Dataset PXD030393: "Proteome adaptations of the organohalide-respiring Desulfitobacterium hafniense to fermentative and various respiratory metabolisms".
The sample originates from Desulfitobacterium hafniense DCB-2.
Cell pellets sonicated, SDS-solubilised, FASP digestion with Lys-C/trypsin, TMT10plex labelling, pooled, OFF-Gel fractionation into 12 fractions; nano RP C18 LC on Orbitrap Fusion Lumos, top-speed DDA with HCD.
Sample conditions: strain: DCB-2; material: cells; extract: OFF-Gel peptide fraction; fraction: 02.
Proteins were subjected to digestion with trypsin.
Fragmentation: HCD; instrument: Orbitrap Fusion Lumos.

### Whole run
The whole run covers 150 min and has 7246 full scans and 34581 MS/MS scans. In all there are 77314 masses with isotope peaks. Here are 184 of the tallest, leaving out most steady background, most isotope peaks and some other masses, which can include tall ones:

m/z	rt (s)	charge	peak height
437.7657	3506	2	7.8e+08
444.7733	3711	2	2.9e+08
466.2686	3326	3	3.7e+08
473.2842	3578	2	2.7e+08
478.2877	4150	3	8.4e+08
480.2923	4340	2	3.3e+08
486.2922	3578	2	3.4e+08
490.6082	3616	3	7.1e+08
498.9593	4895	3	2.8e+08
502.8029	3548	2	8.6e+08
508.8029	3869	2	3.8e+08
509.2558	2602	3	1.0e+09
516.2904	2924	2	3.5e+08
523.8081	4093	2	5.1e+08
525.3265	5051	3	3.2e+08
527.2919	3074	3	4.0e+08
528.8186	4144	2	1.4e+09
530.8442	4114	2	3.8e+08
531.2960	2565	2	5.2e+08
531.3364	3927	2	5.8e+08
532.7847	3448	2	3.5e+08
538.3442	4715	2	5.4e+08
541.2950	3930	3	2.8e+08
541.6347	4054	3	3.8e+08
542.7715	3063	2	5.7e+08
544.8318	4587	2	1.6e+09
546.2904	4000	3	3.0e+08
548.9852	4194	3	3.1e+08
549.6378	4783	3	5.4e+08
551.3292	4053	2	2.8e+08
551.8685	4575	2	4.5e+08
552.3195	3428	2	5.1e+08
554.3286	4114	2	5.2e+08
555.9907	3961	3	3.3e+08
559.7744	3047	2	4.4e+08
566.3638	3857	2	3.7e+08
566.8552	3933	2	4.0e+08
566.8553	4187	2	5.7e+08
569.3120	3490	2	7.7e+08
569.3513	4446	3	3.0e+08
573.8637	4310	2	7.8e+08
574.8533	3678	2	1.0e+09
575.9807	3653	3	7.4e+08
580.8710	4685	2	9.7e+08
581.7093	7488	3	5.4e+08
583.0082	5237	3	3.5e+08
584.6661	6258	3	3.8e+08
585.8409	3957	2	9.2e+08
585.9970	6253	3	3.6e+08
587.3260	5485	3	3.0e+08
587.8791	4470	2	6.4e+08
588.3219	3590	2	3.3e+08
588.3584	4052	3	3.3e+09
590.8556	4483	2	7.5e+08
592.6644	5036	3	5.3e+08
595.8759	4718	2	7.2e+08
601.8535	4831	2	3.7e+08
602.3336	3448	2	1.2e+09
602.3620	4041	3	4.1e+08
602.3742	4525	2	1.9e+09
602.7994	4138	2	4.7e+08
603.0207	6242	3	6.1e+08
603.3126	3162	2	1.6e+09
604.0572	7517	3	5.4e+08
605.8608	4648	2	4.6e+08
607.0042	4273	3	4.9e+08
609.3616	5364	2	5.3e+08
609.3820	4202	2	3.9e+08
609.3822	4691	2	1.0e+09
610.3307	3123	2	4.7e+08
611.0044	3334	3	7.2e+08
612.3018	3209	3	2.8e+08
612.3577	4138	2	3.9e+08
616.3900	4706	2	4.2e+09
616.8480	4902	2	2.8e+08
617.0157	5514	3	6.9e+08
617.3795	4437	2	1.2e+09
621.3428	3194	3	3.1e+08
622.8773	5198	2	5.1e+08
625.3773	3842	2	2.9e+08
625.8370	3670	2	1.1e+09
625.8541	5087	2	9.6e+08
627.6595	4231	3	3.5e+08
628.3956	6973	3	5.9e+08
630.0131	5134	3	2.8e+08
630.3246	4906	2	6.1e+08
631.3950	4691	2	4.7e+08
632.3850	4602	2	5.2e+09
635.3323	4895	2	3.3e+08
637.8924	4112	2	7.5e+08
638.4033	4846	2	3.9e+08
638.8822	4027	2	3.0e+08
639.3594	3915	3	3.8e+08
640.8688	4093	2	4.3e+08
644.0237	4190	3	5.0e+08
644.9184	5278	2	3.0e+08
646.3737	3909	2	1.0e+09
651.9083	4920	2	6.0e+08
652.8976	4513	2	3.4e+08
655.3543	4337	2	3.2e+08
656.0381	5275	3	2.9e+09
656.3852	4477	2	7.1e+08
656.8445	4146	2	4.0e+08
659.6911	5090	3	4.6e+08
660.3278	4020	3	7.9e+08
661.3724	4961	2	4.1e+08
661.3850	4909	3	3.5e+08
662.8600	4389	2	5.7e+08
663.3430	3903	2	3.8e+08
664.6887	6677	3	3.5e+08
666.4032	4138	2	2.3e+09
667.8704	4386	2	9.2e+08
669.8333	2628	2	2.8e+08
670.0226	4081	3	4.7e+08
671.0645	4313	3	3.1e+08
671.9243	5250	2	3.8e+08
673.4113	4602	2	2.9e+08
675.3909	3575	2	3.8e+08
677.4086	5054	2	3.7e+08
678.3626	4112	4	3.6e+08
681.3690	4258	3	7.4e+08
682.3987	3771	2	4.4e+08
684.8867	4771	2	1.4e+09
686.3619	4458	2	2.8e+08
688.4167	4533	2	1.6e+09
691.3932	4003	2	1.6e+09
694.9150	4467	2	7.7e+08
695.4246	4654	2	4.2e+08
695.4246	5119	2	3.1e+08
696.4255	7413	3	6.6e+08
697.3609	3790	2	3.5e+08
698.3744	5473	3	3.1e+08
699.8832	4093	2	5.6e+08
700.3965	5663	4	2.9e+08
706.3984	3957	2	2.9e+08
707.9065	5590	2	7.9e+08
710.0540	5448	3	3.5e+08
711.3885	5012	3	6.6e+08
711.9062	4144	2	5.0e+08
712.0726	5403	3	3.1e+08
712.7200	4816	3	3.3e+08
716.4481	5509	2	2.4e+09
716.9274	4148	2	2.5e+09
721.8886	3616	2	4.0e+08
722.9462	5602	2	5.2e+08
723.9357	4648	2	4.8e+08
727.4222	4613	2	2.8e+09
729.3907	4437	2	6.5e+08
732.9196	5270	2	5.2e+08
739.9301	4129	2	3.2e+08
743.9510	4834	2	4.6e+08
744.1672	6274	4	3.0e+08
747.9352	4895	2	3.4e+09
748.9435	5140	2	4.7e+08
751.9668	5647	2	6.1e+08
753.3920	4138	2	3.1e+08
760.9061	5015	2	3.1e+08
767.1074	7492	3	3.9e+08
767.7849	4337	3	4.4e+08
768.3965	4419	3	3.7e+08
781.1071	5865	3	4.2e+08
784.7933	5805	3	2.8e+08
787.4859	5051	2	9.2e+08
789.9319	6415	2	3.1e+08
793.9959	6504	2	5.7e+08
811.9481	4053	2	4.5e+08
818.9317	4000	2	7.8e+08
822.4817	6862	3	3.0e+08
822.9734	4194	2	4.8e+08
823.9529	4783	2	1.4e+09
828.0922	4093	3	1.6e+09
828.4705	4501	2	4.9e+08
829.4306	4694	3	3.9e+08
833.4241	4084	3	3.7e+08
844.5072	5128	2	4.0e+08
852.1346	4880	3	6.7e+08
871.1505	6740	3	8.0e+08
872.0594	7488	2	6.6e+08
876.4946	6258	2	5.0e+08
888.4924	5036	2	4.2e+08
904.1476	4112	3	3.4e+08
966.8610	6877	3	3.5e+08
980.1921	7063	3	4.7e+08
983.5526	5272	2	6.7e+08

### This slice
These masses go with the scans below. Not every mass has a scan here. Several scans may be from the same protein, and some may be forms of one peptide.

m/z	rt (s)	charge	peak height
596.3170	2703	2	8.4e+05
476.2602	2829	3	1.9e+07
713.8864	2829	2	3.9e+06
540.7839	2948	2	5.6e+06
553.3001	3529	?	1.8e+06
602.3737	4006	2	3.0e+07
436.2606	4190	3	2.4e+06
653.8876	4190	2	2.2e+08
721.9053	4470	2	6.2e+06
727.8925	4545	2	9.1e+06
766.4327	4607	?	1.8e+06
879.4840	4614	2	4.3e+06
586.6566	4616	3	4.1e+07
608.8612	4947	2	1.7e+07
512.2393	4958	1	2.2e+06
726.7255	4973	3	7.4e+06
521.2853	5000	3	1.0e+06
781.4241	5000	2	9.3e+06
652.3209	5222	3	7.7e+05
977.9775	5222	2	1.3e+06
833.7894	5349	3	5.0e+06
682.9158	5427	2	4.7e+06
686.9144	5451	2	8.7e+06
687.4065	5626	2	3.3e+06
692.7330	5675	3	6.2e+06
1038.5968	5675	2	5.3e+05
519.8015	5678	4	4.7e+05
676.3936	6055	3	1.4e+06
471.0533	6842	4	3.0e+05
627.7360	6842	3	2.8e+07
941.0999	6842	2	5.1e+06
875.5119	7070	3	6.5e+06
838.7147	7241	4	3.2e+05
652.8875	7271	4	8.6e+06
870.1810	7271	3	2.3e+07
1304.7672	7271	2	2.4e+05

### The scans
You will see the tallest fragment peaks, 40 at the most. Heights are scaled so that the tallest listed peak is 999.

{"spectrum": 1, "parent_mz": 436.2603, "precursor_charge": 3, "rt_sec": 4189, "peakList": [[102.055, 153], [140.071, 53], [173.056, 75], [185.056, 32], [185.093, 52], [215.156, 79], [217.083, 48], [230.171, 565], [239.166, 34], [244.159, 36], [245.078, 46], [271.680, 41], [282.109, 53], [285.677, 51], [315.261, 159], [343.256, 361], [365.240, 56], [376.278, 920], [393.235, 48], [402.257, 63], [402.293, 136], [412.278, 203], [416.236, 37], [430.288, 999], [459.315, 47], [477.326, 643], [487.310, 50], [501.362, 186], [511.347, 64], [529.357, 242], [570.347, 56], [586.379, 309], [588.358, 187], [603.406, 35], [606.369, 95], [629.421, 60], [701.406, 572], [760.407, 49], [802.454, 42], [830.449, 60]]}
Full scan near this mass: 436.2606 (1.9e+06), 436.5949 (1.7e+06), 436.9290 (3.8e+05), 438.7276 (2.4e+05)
Candidate sequences:
1) [TMT6plex]-LSVGDETK[TMT6plex] [firm, 99%]
Source protein: Oxidoreductase FAD/NAD(P)-binding domain protein (Dhaf_3502, B8FQ59)
Assigned peaks: {"102.055": "immonium E", "173.056": "internal GD", "217.083": "internal DE-CO", "230.171": "tag ion", "239.166": "y2++", "245.078": "internal DE", "315.261": "a1", "343.256": "b1", "376.278": "y1", "402.293": "a2", "412.278": "b2-H2O", "430.288": "b2", "459.315": "y2-H2O", "477.326": "y2", "501.362": "a3", "511.347": "b3-H2O", "529.357": "b3", "586.379": "b4", "588.358": "y3-H2O", "606.369": "y3", "701.406": "b5", "760.407": "y5-H2O", "802.454": "a6", "830.449": "b6"}

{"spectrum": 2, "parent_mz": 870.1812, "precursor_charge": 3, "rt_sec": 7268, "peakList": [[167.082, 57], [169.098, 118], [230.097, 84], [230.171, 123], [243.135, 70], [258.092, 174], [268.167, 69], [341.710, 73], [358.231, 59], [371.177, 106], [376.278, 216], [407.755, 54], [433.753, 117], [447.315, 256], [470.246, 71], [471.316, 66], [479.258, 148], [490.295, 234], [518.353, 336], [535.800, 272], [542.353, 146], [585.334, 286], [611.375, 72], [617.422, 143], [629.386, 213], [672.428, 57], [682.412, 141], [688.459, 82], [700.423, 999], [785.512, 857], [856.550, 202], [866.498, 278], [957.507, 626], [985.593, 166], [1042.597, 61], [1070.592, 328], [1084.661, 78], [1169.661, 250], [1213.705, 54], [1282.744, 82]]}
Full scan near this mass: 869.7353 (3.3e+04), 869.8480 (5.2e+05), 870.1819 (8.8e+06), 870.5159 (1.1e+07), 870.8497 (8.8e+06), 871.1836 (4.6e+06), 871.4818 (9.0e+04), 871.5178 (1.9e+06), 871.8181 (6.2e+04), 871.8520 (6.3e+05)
Candidate sequences:
1) [TMT6plex]-QLASAPC[Carbamidomethyl]IVLLEVEAPAVAAK[TMT6plex] [firm, 99%]
Source protein: Oxidoreductase FAD/NAD(P)-binding domain protein (Dhaf_3502, B8FQ59)
Assigned peaks: {"169.098": "internal AP", "230.097": "internal PC[Carbamidomethyl]-CO", "230.171": "tag ion", "243.135": "internal LE", "258.092": "internal PC[Carbamidomethyl]", "268.167": "internal PAV", "358.231": "b1", "371.177": "internal PC[Carbamidomethyl]I", "376.278": "y1", "447.315": "y2", "470.246": "internal PC[Carbamidomethyl]IV", "471.316": "b2", "518.353": "y3", "542.353": "b3", "611.375": "b4-H2O", "617.422": "y4", "629.386": "b4", "672.428": "a5", "682.412": "b5-H2O", "688.459": "y5", "700.423": "b5", "785.512": "y6", "856.550": "y7", "957.507": "b7", "985.593": "y8", "1042.597": "a8", "1070.592": "b8", "1084.661": "y9", "1169.661": "b9", "1213.705": "y10", "1282.744": "b10"}

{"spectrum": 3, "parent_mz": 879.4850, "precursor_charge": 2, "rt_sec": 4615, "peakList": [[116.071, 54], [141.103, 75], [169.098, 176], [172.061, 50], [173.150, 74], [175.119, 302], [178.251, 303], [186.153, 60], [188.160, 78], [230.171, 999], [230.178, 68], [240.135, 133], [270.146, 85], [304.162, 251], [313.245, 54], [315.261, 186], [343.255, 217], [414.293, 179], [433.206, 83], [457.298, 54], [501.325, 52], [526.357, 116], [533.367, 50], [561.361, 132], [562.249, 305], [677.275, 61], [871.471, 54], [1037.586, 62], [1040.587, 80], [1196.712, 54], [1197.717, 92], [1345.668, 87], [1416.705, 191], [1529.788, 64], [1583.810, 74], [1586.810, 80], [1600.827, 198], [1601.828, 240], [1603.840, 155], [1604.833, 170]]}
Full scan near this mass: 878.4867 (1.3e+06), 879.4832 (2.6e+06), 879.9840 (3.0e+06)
Candidate sequences:
1) [TMT6plex]-LAFYK[TMT6plex]DEEER [firm, 99%]
Source protein: Oxidoreductase FAD/NAD(P)-binding domain protein (Dhaf_3502, B8FQ59)
Assigned peaks: {"175.119": "y1", "230.171": "tag ion", "304.162": "y2", "315.261": "a1", "343.255": "b1", "414.293": "b2", "433.206": "y3", "533.367": "a3", "561.361": "b3", "562.249": "y4", "677.275": "y5", "1196.712": "b6"}

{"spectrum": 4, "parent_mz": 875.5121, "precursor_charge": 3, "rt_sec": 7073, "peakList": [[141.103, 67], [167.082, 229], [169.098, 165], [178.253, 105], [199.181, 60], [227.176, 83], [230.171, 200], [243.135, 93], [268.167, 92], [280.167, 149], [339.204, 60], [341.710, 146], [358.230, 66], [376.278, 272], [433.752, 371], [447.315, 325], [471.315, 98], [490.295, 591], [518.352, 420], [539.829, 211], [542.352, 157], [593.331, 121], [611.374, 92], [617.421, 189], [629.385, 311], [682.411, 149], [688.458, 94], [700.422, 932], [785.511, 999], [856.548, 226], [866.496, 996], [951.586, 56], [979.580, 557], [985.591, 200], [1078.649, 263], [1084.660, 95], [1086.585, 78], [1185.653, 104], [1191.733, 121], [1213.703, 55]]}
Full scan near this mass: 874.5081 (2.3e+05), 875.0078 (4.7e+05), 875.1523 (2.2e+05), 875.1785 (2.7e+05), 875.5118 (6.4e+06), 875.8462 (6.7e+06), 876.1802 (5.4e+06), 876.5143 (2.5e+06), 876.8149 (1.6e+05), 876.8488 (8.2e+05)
Against scan 2, the neutral mass is about 15.99 Da heavier. Shared peaks include scan 2's y3, y4, y5, y6, y7, y8, y9 and y10. Shifted by that mass: scan 2's b8 to 1086.585, b9 to 1185.653.
Candidate sequences:
1) [TMT6plex]-QLASAP[Oxidation]C[Carbamidomethyl]IVLLEVEAPAVAAK[TMT6plex] [fair, 75%]
Source protein: Oxidoreductase FAD/NAD(P)-binding domain protein (Dhaf_3502, B8FQ59), if the peptide is right
Assigned peaks: {"141.103": "internal AP-CO", "169.098": "internal AP", "199.181": "internal LL-CO", "227.176": "internal LL", "230.171": "tag ion", "243.135": "internal LE", "268.167": "internal PAV", "339.204": "internal APAV", "358.230": "b1", "376.278": "y1", "447.315": "y2", "471.315": "b2", "518.352": "y3", "542.352": "b3", "611.374": "b4-H2O", "617.421": "y4", "629.385": "b4", "682.411": "b5-H2O", "688.458": "y5", "700.422": "b5", "785.511": "y6", "856.548": "y7", "985.591": "y8", "1084.660": "y9", "1086.585": "b8", "1185.653": "b9", "1213.703": "y10"}

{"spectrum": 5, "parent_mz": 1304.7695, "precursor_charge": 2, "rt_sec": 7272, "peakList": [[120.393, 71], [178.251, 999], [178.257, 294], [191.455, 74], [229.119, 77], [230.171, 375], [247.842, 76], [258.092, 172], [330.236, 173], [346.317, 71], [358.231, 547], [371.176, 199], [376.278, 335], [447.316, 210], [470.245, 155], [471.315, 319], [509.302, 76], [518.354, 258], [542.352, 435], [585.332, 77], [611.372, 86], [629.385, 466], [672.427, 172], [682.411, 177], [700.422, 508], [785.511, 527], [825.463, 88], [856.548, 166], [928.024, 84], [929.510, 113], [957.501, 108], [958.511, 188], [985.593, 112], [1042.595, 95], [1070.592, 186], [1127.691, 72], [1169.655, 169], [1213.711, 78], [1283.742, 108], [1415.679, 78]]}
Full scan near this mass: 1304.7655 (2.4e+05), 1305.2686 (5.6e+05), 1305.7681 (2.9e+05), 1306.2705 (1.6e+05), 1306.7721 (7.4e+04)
The same neutral mass as scan 2, at another charge and at about the same time. The peaks in common include scan 2's b9, y1, y2, y3, y6, y7, y8 and y10.
Candidate sequences:
1) [TMT6plex]-QLASAPC[Carbamidomethyl]IVLLEVEAPAVAAK[TMT6plex] [firm, 99%]
Source protein: Oxidoreductase FAD/NAD(P)-binding domain protein (Dhaf_3502, B8FQ59)
Assigned peaks: {"229.119": "internal EV", "230.171": "tag ion", "258.092": "internal PC[Carbamidomethyl]", "330.236": "a1", "358.231": "b1", "371.176": "internal PC[Carbamidomethyl]I", "376.278": "y1", "447.316": "y2", "470.245": "internal PC[Carbamidomethyl]IV", "471.315": "b2", "518.354": "y3", "542.352": "b3", "611.372": "b4-H2O", "629.385": "b4", "672.427": "a5", "682.411": "b5-H2O", "700.422": "b5", "785.511": "y6", "856.548": "y7", "929.510": "a7", "957.501": "b7", "985.593": "y8", "1042.595": "a8", "1070.592": "b8", "1169.655": "b9", "1213.711": "y10"}

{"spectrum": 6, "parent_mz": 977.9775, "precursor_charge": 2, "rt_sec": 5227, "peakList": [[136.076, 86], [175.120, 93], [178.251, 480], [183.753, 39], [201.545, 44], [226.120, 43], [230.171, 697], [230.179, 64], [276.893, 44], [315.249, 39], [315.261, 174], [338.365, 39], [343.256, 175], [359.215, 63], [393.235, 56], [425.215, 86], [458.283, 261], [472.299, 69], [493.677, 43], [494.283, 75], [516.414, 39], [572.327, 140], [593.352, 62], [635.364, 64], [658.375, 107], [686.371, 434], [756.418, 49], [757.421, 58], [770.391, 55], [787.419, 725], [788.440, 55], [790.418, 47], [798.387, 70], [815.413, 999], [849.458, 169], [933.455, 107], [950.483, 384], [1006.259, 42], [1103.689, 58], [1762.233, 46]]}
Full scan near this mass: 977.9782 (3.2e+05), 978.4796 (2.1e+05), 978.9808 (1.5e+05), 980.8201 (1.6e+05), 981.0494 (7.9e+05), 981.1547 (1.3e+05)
Candidate sequences:
1) [TMT6plex]-YTVYFQPGETDYSR [good, 90%]
Source protein: CRISPR-associated endoribonuclease (Dhaf_3942, B8FSG8)
Assigned peaks: {"136.076": "immonium Y", "175.120": "y1", "230.171": "tag ion", "393.235": "b1", "425.215": "y3", "494.283": "b2", "593.352": "b3", "756.418": "b4"}

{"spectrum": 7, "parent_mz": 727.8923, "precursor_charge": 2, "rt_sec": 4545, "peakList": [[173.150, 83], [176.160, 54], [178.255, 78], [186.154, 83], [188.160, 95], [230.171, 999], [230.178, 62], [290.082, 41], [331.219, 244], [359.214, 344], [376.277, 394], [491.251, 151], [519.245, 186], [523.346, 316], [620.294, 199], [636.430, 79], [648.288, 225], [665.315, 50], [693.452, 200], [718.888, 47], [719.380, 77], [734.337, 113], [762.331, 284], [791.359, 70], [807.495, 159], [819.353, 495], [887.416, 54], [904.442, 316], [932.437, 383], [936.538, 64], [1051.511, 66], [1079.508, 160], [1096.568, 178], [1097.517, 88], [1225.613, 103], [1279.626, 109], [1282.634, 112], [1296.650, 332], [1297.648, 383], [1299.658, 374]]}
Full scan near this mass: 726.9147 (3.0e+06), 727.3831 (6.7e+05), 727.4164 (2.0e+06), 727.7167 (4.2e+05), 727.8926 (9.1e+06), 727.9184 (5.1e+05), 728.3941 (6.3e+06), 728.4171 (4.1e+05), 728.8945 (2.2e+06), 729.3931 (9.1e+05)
Candidate sequences:
1) [TMT6plex]-EC[Carbamidomethyl]ENGLFK[TMT6plex] [firm, 99%]
Source protein: Transcriptional regulator, LysR family (Dhaf_0263, B8G0R2)
Assigned peaks: {"230.171": "tag ion", "290.082": "internal C[Carbamidomethyl]E", "331.219": "a1", "359.214": "b1", "376.277": "y1", "491.251": "a2", "519.245": "b2", "523.346": "y2", "620.294": "a3", "636.430": "y3", "648.288": "b3", "693.452": "y4", "718.888": "precursor-H2O++", "719.380": "precursor-NH3++", "734.337": "a4", "762.331": "b4", "791.359": "a5", "807.495": "y5", "819.353": "b5", "904.442": "a6", "932.437": "b6", "936.538": "y6", "1051.511": "a7", "1079.508": "b7", "1096.568": "y7"}

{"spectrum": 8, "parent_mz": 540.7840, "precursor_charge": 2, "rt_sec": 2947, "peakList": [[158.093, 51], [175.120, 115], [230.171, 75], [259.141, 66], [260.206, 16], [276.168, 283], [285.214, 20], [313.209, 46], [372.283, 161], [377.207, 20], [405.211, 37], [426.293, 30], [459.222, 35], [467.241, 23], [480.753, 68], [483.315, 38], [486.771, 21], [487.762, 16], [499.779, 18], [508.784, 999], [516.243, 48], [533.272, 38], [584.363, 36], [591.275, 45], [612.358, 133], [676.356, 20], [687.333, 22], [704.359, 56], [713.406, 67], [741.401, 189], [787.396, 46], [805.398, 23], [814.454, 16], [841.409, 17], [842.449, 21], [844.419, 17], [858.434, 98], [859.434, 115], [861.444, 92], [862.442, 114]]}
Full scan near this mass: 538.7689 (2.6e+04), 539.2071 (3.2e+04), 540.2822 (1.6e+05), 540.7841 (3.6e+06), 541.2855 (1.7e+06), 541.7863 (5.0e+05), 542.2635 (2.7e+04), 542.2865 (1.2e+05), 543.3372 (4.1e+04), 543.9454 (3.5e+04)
Candidate sequences:
1) [TMT6plex]-M[Oxidation]IGEETR [firm, 99%]
Source protein: Glutamate mutase epsilon subunit (glmE, B8FVK4)
Assigned peaks: {"158.093": "y1-NH3", "175.120": "y1", "230.171": "tag ion", "259.141": "y2-NH3", "276.168": "y2", "377.207": "b1", "405.211": "y3", "426.293": "b2-CH4SO", "483.315": "b3-CH4SO", "508.784": "precursor-CH4SO++", "516.243": "y4-H2O", "591.275": "y5", "612.358": "b4-CH4SO", "676.356": "b4", "687.333": "y6-NH3", "704.359": "y6", "741.401": "b5-CH4SO", "787.396": "b5-H2O", "805.398": "b5", "842.449": "b6-CH4SO"}

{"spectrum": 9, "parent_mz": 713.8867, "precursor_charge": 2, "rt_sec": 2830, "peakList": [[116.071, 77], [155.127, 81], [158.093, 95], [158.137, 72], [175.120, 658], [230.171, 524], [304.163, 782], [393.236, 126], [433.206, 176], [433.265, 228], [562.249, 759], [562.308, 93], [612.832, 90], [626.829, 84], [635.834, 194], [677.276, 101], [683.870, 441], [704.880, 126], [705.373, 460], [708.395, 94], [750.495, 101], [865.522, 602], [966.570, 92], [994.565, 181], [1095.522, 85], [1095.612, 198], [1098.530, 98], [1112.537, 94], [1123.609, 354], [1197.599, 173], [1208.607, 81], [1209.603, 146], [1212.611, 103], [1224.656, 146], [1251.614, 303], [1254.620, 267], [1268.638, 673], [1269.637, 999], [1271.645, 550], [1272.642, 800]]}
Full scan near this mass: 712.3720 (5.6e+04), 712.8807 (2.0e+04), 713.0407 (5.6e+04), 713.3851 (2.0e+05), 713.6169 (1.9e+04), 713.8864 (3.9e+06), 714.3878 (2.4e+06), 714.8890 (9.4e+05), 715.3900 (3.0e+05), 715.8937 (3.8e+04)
Relative to scan 3, this peptide measures about 331.20 Da lighter. The peaks in common include scan 3's y1, y2, y3, y4 and y5. Moved by the same mass: scan 3's b6 to 865.522 (b3 here).
Candidate sequences:
1) [TMT6plex]-YK[TMT6plex]DEEER [firm, 99%]
Source protein: Oxidoreductase FAD/NAD(P)-binding domain protein (Dhaf_3502, B8FQ59)
Assigned peaks: {"158.093": "y1-NH3", "175.120": "y1", "230.171": "tag ion", "304.163": "y2", "393.236": "b1", "433.206": "y3", "562.249": "y4", "562.308": "b5++", "626.829": "b6++", "677.276": "y5", "704.880": "precursor-H2O++", "705.373": "precursor-NH3++", "750.495": "b2", "865.522": "b3", "966.570": "a4", "994.565": "b4", "1095.612": "a5", "1123.609": "b5"}

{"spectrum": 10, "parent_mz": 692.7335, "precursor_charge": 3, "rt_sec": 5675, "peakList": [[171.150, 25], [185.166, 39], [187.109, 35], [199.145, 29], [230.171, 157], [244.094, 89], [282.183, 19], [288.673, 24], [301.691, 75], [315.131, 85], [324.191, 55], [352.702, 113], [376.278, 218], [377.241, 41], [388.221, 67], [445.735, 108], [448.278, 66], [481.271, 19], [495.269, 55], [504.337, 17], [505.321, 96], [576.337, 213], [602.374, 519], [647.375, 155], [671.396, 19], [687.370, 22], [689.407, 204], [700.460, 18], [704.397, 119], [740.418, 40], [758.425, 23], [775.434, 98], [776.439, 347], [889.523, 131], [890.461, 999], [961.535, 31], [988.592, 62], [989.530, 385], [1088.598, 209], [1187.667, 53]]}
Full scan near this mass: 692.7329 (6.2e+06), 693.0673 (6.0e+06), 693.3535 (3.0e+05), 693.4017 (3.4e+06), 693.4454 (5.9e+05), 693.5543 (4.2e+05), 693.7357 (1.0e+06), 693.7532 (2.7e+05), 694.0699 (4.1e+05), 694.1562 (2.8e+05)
Candidate sequences:
1) [TMT6plex]-FAQAGADVVVISSPEK[TMT6plex] [firm, 99%]
Source protein: Molybdopterin-guanine dinucleotide biosynthesis protein B (Dhaf_4097, B8FTL4)
Assigned peaks: {"171.150": "internal VV-CO", "199.145": "internal VV", "230.171": "tag ion", "244.094": "internal GAD", "301.691": "y3++", "315.131": "internal AGAD", "376.278": "y1", "377.241": "b1", "448.278": "b2", "505.321": "y2", "576.337": "b3", "602.374": "y3", "647.375": "b4", "671.396": "y4-H2O", "687.370": "b5-NH3", "689.407": "y4", "704.397": "b5", "758.425": "y5-H2O", "775.434": "b6", "776.439": "y5", "889.523": "y6", "890.461": "b7", "961.535": "a8", "988.592": "y7", "989.530": "b8", "1088.598": "b9", "1187.667": "b10"}

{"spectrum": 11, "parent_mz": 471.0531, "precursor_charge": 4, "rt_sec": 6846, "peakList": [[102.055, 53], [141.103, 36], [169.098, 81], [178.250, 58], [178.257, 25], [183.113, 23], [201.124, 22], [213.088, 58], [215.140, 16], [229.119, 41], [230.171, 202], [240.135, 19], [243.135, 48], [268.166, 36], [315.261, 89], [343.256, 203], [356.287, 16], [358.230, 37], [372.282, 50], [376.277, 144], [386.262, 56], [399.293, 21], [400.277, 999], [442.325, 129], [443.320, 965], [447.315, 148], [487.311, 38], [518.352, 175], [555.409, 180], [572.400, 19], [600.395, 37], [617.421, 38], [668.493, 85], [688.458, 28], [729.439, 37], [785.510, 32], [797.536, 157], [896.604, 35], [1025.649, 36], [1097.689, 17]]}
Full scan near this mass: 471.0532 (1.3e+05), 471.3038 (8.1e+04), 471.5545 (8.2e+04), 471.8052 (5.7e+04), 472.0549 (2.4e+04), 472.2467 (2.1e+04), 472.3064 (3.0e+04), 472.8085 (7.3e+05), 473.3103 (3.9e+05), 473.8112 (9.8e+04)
Relative to scan 2, this peptide measures about 727.34 Da lighter. The peaks in common include scan 2's y1, y2, y3, y4, y5 and y6. Shifted by that mass: scan 2's b8 to 343.256 (b1 here), b9 to 442.325 (b2 here), b10 to 555.409 (b3 here).
Candidate sequences:
1) [TMT6plex]-IVLLEVEAPAVAAK[TMT6plex] [firm, 99%]
Source protein: Oxidoreductase FAD/NAD(P)-binding domain protein (Dhaf_3502, B8FQ59)
Assigned peaks: {"102.055": "immonium E", "230.171": "tag ion", "240.135": "internal APA", "268.166": "internal PAV", "315.261": "a1", "343.256": "b1", "376.277": "y1", "442.325": "b2", "447.315": "y2", "518.352": "y3", "555.409": "b3", "600.395": "y4-NH3", "617.421": "y4", "668.493": "b4", "688.458": "y5", "785.510": "y6", "797.536": "b5", "896.604": "b6", "1025.649": "b7"}

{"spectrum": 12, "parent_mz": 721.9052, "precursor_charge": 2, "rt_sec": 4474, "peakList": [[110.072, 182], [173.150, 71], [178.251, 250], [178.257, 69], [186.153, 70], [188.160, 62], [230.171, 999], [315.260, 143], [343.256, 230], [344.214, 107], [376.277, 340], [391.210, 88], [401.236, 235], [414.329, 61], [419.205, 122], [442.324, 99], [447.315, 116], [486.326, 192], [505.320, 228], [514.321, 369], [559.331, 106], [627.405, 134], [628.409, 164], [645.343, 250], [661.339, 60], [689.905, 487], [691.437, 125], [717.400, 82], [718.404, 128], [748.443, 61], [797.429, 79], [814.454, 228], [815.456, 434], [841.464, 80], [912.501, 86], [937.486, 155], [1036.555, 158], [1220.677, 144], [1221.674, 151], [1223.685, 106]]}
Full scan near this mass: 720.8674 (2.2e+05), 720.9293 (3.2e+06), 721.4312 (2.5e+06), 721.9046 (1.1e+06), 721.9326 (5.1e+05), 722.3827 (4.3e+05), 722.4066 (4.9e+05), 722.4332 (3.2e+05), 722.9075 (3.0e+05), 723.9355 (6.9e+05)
Candidate sequences:
1) [TMT6plex]-LVGM[Oxidation]YEEK[TMT6plex] [firm, 99%]
Source protein: Glutamate mutase epsilon subunit (glmE, B8FVK4)
Assigned peaks: {"230.171": "tag ion", "315.260": "a1", "343.256": "b1", "376.277": "y1", "414.329": "a2", "442.324": "b2", "505.320": "y2", "689.905": "precursor-CH4SO++", "797.429": "y4", "937.486": "y6-CH4SO", "1036.555": "y7-CH4SO"}
Another precursor seems to contribute: [TMT6plex]-NGIIPPDEK[TMT6plex], 2+, precursor 720.93. Ions: b2 401.236, b3 514.321, b4 627.405, y4 717.400, y5 814.454

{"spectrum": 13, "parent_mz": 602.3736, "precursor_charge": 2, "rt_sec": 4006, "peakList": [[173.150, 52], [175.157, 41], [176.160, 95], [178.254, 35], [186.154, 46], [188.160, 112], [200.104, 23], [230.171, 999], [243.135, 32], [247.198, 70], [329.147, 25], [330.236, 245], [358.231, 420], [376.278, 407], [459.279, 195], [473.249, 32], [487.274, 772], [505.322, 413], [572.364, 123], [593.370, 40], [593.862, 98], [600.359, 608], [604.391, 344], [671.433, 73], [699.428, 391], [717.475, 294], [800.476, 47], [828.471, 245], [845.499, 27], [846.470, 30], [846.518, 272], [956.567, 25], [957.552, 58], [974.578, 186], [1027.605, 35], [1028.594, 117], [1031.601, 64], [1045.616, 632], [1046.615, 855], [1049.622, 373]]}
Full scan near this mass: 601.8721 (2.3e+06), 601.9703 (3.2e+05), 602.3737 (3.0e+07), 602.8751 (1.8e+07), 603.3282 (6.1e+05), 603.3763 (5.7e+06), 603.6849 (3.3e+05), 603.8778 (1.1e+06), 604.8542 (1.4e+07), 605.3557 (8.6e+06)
Candidate sequences:
1) [TMT6plex]-GAELVEK[TMT6plex] [firm, 99%]
Source protein: Shikimate dehydrogenase (NADP(+)) (aroE, Q24UV9)
Assigned peaks: {"230.171": "tag ion", "243.135": "internal EL", "330.236": "a2", "358.231": "b2", "376.278": "y1", "459.279": "y6++", "487.274": "b3", "505.322": "y2", "572.364": "a4", "593.370": "precursor-H2O++", "593.862": "precursor-NH3++", "600.359": "b4", "604.391": "y3", "671.433": "a5", "699.428": "b5", "717.475": "y4", "800.476": "a6", "828.471": "b6", "846.518": "y5"}

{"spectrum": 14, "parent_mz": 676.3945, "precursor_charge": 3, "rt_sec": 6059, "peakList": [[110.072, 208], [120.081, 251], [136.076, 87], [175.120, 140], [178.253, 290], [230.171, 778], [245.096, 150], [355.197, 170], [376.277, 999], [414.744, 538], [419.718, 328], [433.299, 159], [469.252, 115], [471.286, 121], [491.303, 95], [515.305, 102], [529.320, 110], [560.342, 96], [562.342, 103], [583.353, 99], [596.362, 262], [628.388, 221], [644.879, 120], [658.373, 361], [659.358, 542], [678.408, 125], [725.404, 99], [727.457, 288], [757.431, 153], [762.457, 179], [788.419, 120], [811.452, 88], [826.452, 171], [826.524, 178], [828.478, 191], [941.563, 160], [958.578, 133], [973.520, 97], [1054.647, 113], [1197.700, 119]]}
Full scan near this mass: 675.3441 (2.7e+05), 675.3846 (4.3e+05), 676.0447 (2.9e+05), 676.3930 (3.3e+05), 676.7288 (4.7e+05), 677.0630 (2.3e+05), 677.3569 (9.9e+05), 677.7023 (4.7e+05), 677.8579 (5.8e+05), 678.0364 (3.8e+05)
Candidate sequences:
1) [TMT6plex]-IRDVDLIFTEGYK[TMT6plex] [firm, 99%]
Source protein: Molybdopterin-guanine dinucleotide biosynthesis protein B (Dhaf_4097, B8FTL4)
Assigned peaks: {"120.081": "immonium F", "136.076": "immonium Y", "230.171": "tag ion", "376.277": "y1", "414.744": "b5++", "471.286": "b6++", "596.362": "y3", "725.404": "y4", "811.452": "b5-NH3", "826.452": "y5", "828.478": "b5", "941.563": "b6", "973.520": "y6", "1054.647": "b7"}

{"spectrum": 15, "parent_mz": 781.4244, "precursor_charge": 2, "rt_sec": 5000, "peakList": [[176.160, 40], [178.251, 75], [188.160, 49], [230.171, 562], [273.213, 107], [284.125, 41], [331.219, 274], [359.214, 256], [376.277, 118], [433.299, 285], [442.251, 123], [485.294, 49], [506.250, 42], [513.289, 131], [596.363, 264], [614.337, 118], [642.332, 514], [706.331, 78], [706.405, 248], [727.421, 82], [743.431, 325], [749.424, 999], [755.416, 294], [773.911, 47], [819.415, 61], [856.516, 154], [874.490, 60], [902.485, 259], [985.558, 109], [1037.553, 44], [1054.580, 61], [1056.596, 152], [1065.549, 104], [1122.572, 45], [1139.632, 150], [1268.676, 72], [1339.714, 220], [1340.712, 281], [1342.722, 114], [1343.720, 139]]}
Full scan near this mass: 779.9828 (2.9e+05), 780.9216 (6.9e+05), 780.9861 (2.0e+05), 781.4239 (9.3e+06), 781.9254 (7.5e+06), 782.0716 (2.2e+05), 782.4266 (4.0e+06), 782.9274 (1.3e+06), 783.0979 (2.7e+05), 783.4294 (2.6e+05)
Candidate sequences:
1) [TMT6plex]-EM[Oxidation]AEIFYGK[TMT6plex] [firm, 99%]
Source protein: S-adenosylmethionine decarboxylase proenzyme (speD, B8G177)
Assigned peaks: {"230.171": "tag ion", "331.219": "a1", "359.214": "b1", "376.277": "y1", "433.299": "y2", "442.251": "b2-CH4SO", "506.250": "b2", "513.289": "b3-CH4SO", "596.363": "y3", "642.332": "b4-CH4SO", "706.331": "b4", "743.431": "y4", "749.424": "precursor-CH4SO++", "755.416": "b5-CH4SO", "819.415": "b5", "856.516": "y5", "902.485": "b6-CH4SO", "985.558": "y6", "1056.596": "y7", "1065.549": "b7-CH4SO", "1122.572": "b8-CH4SO", "1139.632": "y8-CH4SO"}

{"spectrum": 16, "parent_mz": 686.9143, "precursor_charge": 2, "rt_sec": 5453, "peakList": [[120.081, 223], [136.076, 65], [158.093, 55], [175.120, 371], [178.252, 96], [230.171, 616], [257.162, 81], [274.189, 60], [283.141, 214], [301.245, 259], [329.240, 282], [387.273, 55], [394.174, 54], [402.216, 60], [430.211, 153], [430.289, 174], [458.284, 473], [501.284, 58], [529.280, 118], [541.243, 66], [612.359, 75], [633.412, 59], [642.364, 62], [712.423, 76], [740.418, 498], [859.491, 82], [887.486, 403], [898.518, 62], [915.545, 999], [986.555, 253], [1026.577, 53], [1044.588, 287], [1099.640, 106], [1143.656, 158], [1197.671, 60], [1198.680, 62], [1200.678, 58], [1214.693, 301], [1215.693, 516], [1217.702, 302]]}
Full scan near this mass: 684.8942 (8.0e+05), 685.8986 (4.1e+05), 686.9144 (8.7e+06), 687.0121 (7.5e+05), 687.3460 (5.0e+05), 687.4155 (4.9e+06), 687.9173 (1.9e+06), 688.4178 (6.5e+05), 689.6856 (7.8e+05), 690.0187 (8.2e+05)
Candidate sequences:
1) [TMT6plex]-VEPGQFVIVR [firm, 99%]
Source protein: Oxidoreductase FAD/NAD(P)-binding domain protein (Dhaf_3502, B8FQ59)
Assigned peaks: {"120.081": "immonium F", "158.093": "y1-NH3", "175.120": "y1", "230.171": "tag ion", "257.162": "y2-NH3", "274.189": "y2", "283.141": "internal PGQ", "301.245": "a1", "329.240": "b1", "387.273": "y3", "430.211": "internal PGQF", "430.289": "a2", "458.284": "b2", "529.280": "internal PGQFV", "612.359": "b4", "633.412": "y5", "642.364": "internal PGQFVI", "712.423": "a5", "740.418": "b5", "859.491": "a6", "887.486": "b6", "898.518": "y8-NH3", "915.545": "y8", "986.555": "b7", "1026.577": "y9-H2O", "1044.588": "y9", "1099.640": "b8"}

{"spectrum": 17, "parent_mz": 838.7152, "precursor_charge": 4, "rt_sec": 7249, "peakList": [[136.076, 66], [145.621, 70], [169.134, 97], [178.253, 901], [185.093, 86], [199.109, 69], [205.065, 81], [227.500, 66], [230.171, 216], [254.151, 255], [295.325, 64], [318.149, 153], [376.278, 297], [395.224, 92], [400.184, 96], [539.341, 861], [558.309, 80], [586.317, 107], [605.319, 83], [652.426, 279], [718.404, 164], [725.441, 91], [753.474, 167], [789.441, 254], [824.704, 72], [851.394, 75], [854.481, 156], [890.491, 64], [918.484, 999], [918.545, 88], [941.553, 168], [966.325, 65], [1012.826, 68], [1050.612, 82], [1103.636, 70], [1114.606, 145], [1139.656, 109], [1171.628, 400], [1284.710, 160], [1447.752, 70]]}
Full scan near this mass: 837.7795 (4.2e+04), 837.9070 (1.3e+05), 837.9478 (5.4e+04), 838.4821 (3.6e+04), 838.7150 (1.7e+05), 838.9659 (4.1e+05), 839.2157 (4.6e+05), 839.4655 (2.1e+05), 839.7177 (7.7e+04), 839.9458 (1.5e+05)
Candidate sequences:
1) [TMT6plex]-VM[Oxidation]EIAEPVGLLM[Oxidation]GIVPSTNPTSTTIYK[TMT6plex] [firm, 99%]
Source protein: Acetaldehyde dehydrogenase (Acetylating) (Dhaf_4892, B8G0F0)
Assigned peaks: {"136.076": "immonium Y", "185.093": "internal PS", "199.109": "internal PT", "205.065": "internal M[Oxidation]G", "230.171": "tag ion", "254.151": "internal PVG", "318.149": "internal LM[Oxidation]G", "376.278": "y1", "400.184": "internal PSTN", "539.341": "y2", "605.319": "b3", "652.426": "y3", "718.404": "b4", "725.441": "b5-CH4SO", "753.474": "y4", "789.441": "b5", "854.481": "b6-CH4SO", "890.491": "a6", "918.484": "b6", "941.553": "y6", "1050.612": "b8-CH4SO", "1114.606": "b8", "1139.656": "y8", "1171.628": "b9", "1284.710": "b10"}

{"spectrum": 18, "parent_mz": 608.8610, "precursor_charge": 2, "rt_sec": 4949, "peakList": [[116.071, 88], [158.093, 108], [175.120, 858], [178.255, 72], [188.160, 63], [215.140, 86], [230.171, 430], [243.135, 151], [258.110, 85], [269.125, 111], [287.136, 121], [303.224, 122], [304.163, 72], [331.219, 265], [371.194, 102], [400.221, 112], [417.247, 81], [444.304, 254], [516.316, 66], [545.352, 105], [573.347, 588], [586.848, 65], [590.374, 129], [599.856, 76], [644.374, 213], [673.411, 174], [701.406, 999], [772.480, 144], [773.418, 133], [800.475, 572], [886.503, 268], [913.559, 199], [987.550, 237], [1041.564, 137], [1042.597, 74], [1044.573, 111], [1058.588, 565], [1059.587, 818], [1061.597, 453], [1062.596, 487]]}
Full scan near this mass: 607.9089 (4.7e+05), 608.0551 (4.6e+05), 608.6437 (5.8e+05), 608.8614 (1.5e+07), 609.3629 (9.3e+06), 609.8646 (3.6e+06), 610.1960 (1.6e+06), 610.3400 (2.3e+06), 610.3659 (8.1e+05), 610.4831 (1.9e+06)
Candidate sequences:
1) [TMT6plex]-TLEQVLER [firm, 99%]
Source protein: Molybdopterin-guanine dinucleotide biosynthesis protein B (Dhaf_4097, B8FTL4)
Assigned peaks: {"158.093": "y1-NH3", "175.120": "y1", "215.140": "internal LE-CO", "230.171": "tag ion", "243.135": "internal LE", "258.110": "internal EQ", "287.136": "y2-NH3", "303.224": "a1", "304.163": "y2", "331.219": "b1", "371.194": "internal LEQ", "400.221": "y3-NH3", "417.247": "y3", "444.304": "b2", "516.316": "y4", "545.352": "a3", "573.347": "b3", "599.856": "precursor-H2O++", "644.374": "y5", "673.411": "a4", "701.406": "b4", "772.480": "a5", "773.418": "y6", "800.475": "b5", "886.503": "y7", "913.559": "b6", "1042.597": "b7"}

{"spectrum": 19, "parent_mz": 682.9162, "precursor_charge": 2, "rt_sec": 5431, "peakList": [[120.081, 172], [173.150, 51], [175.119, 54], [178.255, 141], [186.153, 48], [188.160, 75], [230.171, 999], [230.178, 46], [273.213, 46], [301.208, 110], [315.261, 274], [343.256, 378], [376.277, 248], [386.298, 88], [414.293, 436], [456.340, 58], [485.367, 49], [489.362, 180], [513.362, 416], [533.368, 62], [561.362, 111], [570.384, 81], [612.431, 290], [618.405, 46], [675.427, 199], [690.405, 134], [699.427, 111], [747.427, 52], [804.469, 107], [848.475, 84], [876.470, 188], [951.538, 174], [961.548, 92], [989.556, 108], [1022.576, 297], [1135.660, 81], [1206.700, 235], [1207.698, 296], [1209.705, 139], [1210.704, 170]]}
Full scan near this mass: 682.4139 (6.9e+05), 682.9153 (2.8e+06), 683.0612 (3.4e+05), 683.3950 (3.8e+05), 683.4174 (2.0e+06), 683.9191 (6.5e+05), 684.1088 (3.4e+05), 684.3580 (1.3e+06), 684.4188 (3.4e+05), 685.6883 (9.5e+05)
Candidate sequences:
1) [TMT6plex]-IAFEGELK[TMT6plex] [firm, 99%]
Source protein: CRISPR-associated endoribonuclease (Dhaf_3942, B8FSG8)
Assigned peaks: {"120.081": "immonium F", "230.171": "tag ion", "315.261": "a1", "343.256": "b1", "376.277": "y1", "386.298": "a2", "414.293": "b2", "489.362": "y2", "533.368": "a3", "561.362": "b3", "618.405": "y3", "675.427": "y4", "690.405": "b4", "747.427": "b5", "804.469": "y5", "848.475": "a6", "876.470": "b6", "951.538": "y6", "989.556": "b7", "1022.576": "y7"}

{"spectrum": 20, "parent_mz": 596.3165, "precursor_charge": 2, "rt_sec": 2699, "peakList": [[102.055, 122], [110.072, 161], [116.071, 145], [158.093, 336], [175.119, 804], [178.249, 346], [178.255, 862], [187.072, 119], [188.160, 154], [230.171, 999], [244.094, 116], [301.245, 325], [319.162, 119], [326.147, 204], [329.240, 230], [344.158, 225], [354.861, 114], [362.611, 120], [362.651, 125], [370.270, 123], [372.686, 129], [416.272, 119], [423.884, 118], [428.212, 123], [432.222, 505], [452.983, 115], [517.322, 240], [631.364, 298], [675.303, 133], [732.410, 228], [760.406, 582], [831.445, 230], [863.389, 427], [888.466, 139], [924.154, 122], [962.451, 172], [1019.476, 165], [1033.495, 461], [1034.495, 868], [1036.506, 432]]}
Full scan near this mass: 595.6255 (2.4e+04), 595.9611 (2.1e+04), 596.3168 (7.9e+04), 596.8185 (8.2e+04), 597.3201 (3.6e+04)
Candidate sequences:
1) [TMT6plex]-VSTNEAGER [firm, 99%]
Source protein: MucB/RseB N-terminal domain-containing protein (Dhaf_1090, B8FZS6)
Assigned peaks: {"102.055": "immonium E", "158.093": "y1-NH3", "175.119": "y1", "187.072": "internal GE", "230.171": "tag ion", "244.094": "internal NE", "301.245": "a1", "329.240": "b1", "344.158": "y3-NH3", "416.272": "b2", "432.222": "y4", "517.322": "b3", "631.364": "b4", "675.303": "y6", "732.410": "a5", "760.406": "b5", "831.445": "b6", "863.389": "y8", "888.466": "b7"}

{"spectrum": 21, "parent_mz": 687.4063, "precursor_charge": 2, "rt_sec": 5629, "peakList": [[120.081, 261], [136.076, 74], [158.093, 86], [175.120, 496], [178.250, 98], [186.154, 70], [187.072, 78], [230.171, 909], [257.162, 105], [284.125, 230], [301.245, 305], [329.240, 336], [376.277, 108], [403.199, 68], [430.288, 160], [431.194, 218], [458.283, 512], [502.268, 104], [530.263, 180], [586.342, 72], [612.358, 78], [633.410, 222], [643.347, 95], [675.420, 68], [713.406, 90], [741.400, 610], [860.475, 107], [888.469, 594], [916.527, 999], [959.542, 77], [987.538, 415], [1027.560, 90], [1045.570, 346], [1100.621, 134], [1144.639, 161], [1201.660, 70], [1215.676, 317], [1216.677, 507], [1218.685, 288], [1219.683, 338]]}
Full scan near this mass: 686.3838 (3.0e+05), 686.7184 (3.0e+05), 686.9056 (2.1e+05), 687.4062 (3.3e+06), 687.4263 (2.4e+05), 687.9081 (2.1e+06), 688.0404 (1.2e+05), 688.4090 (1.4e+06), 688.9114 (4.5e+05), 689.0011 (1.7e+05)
Compared with scan 16, the neutral mass is about 0.98 Da heavier. Recurring here: that scan's b1, b2, b4, y1 and y5. Moved by the same mass: that scan's b5 to 741.400, b6 to 888.469, b7 to 987.538, b8 to 1100.621, y8 to 916.527.
Candidate sequences:
1) [TMT6plex]-VEPGQ[Deamidated]FVIVR [firm, 99%]
Source protein: Oxidoreductase FAD/NAD(P)-binding domain protein (Dhaf_3502, B8FQ59)
Assigned peaks: {"120.081": "immonium F", "158.093": "y1-NH3", "175.120": "y1", "187.072": "internal GQ[Deamidated]", "230.171": "tag ion", "257.162": "y2-NH3", "284.125": "internal EPG", "301.245": "a1", "329.240": "b1", "430.288": "a2", "431.194": "internal PGQ[Deamidated]F", "458.283": "b2", "530.263": "internal PGQ[Deamidated]FV", "612.358": "b4", "633.410": "y5", "643.347": "internal PGQ[Deamidated]FVI", "713.406": "a5", "741.400": "b5", "860.475": "a6", "888.469": "b6", "916.527": "y8", "959.542": "a7", "987.538": "b7", "1027.560": "y9-H2O", "1045.570": "y9", "1100.621": "b8"}

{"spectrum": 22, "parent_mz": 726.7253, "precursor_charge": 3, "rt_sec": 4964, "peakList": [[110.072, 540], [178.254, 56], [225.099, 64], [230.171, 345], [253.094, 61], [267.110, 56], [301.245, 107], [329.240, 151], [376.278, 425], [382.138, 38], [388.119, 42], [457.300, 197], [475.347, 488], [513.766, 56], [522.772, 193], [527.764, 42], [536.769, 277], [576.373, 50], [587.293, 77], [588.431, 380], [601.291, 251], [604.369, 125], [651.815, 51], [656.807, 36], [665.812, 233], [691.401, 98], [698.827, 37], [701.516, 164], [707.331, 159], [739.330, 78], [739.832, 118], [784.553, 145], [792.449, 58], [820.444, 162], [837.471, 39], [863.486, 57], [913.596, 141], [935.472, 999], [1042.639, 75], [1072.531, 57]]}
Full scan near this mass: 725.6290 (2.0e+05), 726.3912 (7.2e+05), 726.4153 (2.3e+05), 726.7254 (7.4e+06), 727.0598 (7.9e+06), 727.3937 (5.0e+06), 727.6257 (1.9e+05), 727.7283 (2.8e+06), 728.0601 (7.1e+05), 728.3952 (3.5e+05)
Candidate sequences:
1) [TMT6plex]-VQFSEDHEEM[Oxidation]IIVK[TMT6plex] [firm, 99%]
Source protein: GTP cyclohydrolase 1 (folE, B8FYT0)
Assigned peaks: {"110.072": "immonium H", "225.099": "internal DH-CO", "230.171": "tag ion", "253.094": "internal DH", "267.110": "internal HE", "301.245": "a1", "329.240": "b1", "376.278": "y1", "382.138": "internal EDH", "457.300": "b2", "475.347": "y2", "527.764": "b7-H2O++", "536.769": "b7++", "576.373": "a3", "588.431": "y3", "601.291": "b8++", "604.369": "b3", "656.807": "b9-H2O++", "665.812": "b9++", "691.401": "b4", "701.516": "y4", "739.330": "b10++", "739.832": "b10++ iso1", "784.553": "y5-CH4SO", "792.449": "a5", "820.444": "b5", "913.596": "y6-CH4SO", "935.472": "b6", "1042.639": "y7-CH4SO", "1072.531": "b7"}

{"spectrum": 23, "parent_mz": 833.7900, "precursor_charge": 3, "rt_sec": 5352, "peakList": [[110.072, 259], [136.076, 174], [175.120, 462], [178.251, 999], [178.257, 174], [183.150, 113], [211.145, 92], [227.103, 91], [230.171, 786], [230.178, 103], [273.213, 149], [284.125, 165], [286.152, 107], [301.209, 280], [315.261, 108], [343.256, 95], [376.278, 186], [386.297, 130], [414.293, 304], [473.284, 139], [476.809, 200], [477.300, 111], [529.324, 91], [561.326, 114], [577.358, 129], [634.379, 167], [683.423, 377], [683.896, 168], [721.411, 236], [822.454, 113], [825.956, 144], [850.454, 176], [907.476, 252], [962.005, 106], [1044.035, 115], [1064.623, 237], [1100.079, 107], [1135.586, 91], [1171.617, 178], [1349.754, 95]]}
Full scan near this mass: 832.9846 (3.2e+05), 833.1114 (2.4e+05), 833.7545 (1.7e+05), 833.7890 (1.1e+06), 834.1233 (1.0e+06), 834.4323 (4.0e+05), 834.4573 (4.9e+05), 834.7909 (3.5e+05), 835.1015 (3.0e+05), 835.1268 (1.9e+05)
Candidate sequences:
1) [TMT6plex]-ALYGSEGPEGEVEIRPLGIQR [firm, 99%]
Source protein: CRISPR-associated endoribonuclease (Dhaf_3942, B8FSG8)
Assigned peaks: {"136.076": "immonium Y", "175.120": "y1", "183.150": "internal PL-CO", "211.145": "internal PL", "227.103": "internal PE", "230.171": "tag ion", "273.213": "a1", "284.125": "internal EGP", "286.152": "y2-NH3", "301.209": "b1", "386.297": "a2", "414.293": "b2", "473.284": "y4", "476.809": "y8++", "577.358": "b3", "634.379": "b4", "683.423": "y6", "683.896": "y12++", "721.411": "b5", "822.454": "a6", "850.454": "b6", "907.476": "b7", "962.005": "y18++", "1064.623": "y9-NH3", "1100.079": "y20++", "1349.754": "y12-NH3"}

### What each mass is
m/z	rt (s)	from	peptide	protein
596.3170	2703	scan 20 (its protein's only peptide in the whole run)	[TMT6plex]-VSTNEAGER	MucB/RseB N-terminal domain-containing protein (B8FZS6) (rests on one peptide)
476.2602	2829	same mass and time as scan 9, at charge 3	[TMT6plex]-YK[TMT6plex]DEEER	Oxidoreductase FAD/NAD(P)-binding domain protein (B8FQ59)
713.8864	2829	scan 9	[TMT6plex]-YK[TMT6plex]DEEER	Oxidoreductase FAD/NAD(P)-binding domain protein (B8FQ59)
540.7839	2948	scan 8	[TMT6plex]-M[Oxidation]IGEETR	glmE
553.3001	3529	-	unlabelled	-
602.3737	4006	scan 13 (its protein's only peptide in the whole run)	[TMT6plex]-GAELVEK[TMT6plex]	aroE (rests on one peptide)
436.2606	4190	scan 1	[TMT6plex]-LSVGDETK[TMT6plex]	Oxidoreductase FAD/NAD(P)-binding domain protein (B8FQ59)
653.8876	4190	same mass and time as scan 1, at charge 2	[TMT6plex]-LSVGDETK[TMT6plex]	Oxidoreductase FAD/NAD(P)-binding domain protein (B8FQ59)
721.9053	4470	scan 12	[TMT6plex]-LVGM[Oxidation]YEEK[TMT6plex]	glmE
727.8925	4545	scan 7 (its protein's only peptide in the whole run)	[TMT6plex]-EC[Carbamidomethyl]ENGLFK[TMT6plex]	Transcriptional regulator, LysR family (B8G0R2) (rests on one peptide)
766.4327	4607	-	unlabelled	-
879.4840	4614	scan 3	[TMT6plex]-LAFYK[TMT6plex]DEEER	Oxidoreductase FAD/NAD(P)-binding domain protein (B8FQ59)
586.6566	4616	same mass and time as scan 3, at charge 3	[TMT6plex]-LAFYK[TMT6plex]DEEER	Oxidoreductase FAD/NAD(P)-binding domain protein (B8FQ59)
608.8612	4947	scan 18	[TMT6plex]-TLEQVLER	Molybdopterin-guanine dinucleotide biosynthesis protein B (B8FTL4)
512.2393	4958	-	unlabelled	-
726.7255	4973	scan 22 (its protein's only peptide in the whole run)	[TMT6plex]-VQFSEDHEEM[Oxidation]IIVK[TMT6plex]	folE (rests on one peptide)
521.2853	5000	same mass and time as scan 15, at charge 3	[TMT6plex]-EM[Oxidation]AEIFYGK[TMT6plex]	speD
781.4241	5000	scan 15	[TMT6plex]-EM[Oxidation]AEIFYGK[TMT6plex]	speD
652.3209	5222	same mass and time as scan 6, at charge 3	[TMT6plex]-YTVYFQPGETDYSR	CRISPR-associated endoribonuclease (B8FSG8)
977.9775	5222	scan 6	[TMT6plex]-YTVYFQPGETDYSR	CRISPR-associated endoribonuclease (B8FSG8)
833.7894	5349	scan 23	[TMT6plex]-ALYGSEGPEGEVEIRPLGIQR	CRISPR-associated endoribonuclease (B8FSG8)
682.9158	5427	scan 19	[TMT6plex]-IAFEGELK[TMT6plex]	CRISPR-associated endoribonuclease (B8FSG8)
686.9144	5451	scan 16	[TMT6plex]-VEPGQFVIVR	Oxidoreductase FAD/NAD(P)-binding domain protein (B8FQ59)
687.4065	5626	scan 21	[TMT6plex]-VEPGQ[Deamidated]FVIVR	Oxidoreductase FAD/NAD(P)-binding domain protein (B8FQ59)
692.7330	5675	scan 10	[TMT6plex]-FAQAGADVVVISSPEK[TMT6plex]	Molybdopterin-guanine dinucleotide biosynthesis protein B (B8FTL4)
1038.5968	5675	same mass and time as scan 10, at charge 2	[TMT6plex]-FAQAGADVVVISSPEK[TMT6plex]	Molybdopterin-guanine dinucleotide biosynthesis protein B (B8FTL4)
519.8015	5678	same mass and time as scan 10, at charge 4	[TMT6plex]-FAQAGADVVVISSPEK[TMT6plex]	Molybdopterin-guanine dinucleotide biosynthesis protein B (B8FTL4)
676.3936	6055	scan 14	[TMT6plex]-IRDVDLIFTEGYK[TMT6plex]	Molybdopterin-guanine dinucleotide biosynthesis protein B (B8FTL4)
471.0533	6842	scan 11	[TMT6plex]-IVLLEVEAPAVAAK[TMT6plex]	Oxidoreductase FAD/NAD(P)-binding domain protein (B8FQ59)
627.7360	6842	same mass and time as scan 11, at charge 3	[TMT6plex]-IVLLEVEAPAVAAK[TMT6plex]	Oxidoreductase FAD/NAD(P)-binding domain protein (B8FQ59)
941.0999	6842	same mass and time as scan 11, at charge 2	[TMT6plex]-IVLLEVEAPAVAAK[TMT6plex]	Oxidoreductase FAD/NAD(P)-binding domain protein (B8FQ59)
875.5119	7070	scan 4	[TMT6plex]-QLASAP[Oxidation]C[Carbamidomethyl]IVLLEVEAPAVAAK[TMT6plex] (uncertain)	Oxidoreductase FAD/NAD(P)-binding domain protein (B8FQ59), if the peptide is right
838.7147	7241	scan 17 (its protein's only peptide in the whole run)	[TMT6plex]-VM[Oxidation]EIAEPVGLLM[Oxidation]GIVPSTNPTSTTIYK[TMT6plex]	Acetaldehyde dehydrogenase (Acetylating) (B8G0F0) (rests on one peptide)
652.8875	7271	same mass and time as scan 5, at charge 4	[TMT6plex]-QLASAPC[Carbamidomethyl]IVLLEVEAPAVAAK[TMT6plex]	Oxidoreductase FAD/NAD(P)-binding domain protein (B8FQ59)
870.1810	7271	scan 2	[TMT6plex]-QLASAPC[Carbamidomethyl]IVLLEVEAPAVAAK[TMT6plex]	Oxidoreductase FAD/NAD(P)-binding domain protein (B8FQ59)
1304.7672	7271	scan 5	[TMT6plex]-QLASAPC[Carbamidomethyl]IVLLEVEAPAVAAK[TMT6plex]	Oxidoreductase FAD/NAD(P)-binding domain protein (B8FQ59)

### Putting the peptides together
- Scans 1, 2, 3, 5, 9, 11, 16 and 21: 6 peptides of Oxidoreductase FAD/NAD(P)-binding domain protein (Dhaf_3502, B8FQ59). These scans cover residues 9-39, 229-236 and 259-268 of its 282 residues. Scan 4 may belong here too.
- Scans 6, 19 and 23: 3 peptides of CRISPR-associated endoribonuclease (Dhaf_3942, B8FSG8). These scans cover residues 73-80, 150-163 and 175-195 of its 246 residues.
- Scans 8 and 12: 2 peptides of Glutamate mutase epsilon subunit (glmE, B8FVK4). These scans cover residues 200-207 and 371-377 of its 484 residues.
- Scans 10, 14 and 18: 3 peptides of Molybdopterin-guanine dinucleotide biosynthesis protein B (Dhaf_4097, B8FTL4). These scans cover residues 56-71 and 83-103 of its 163 residues.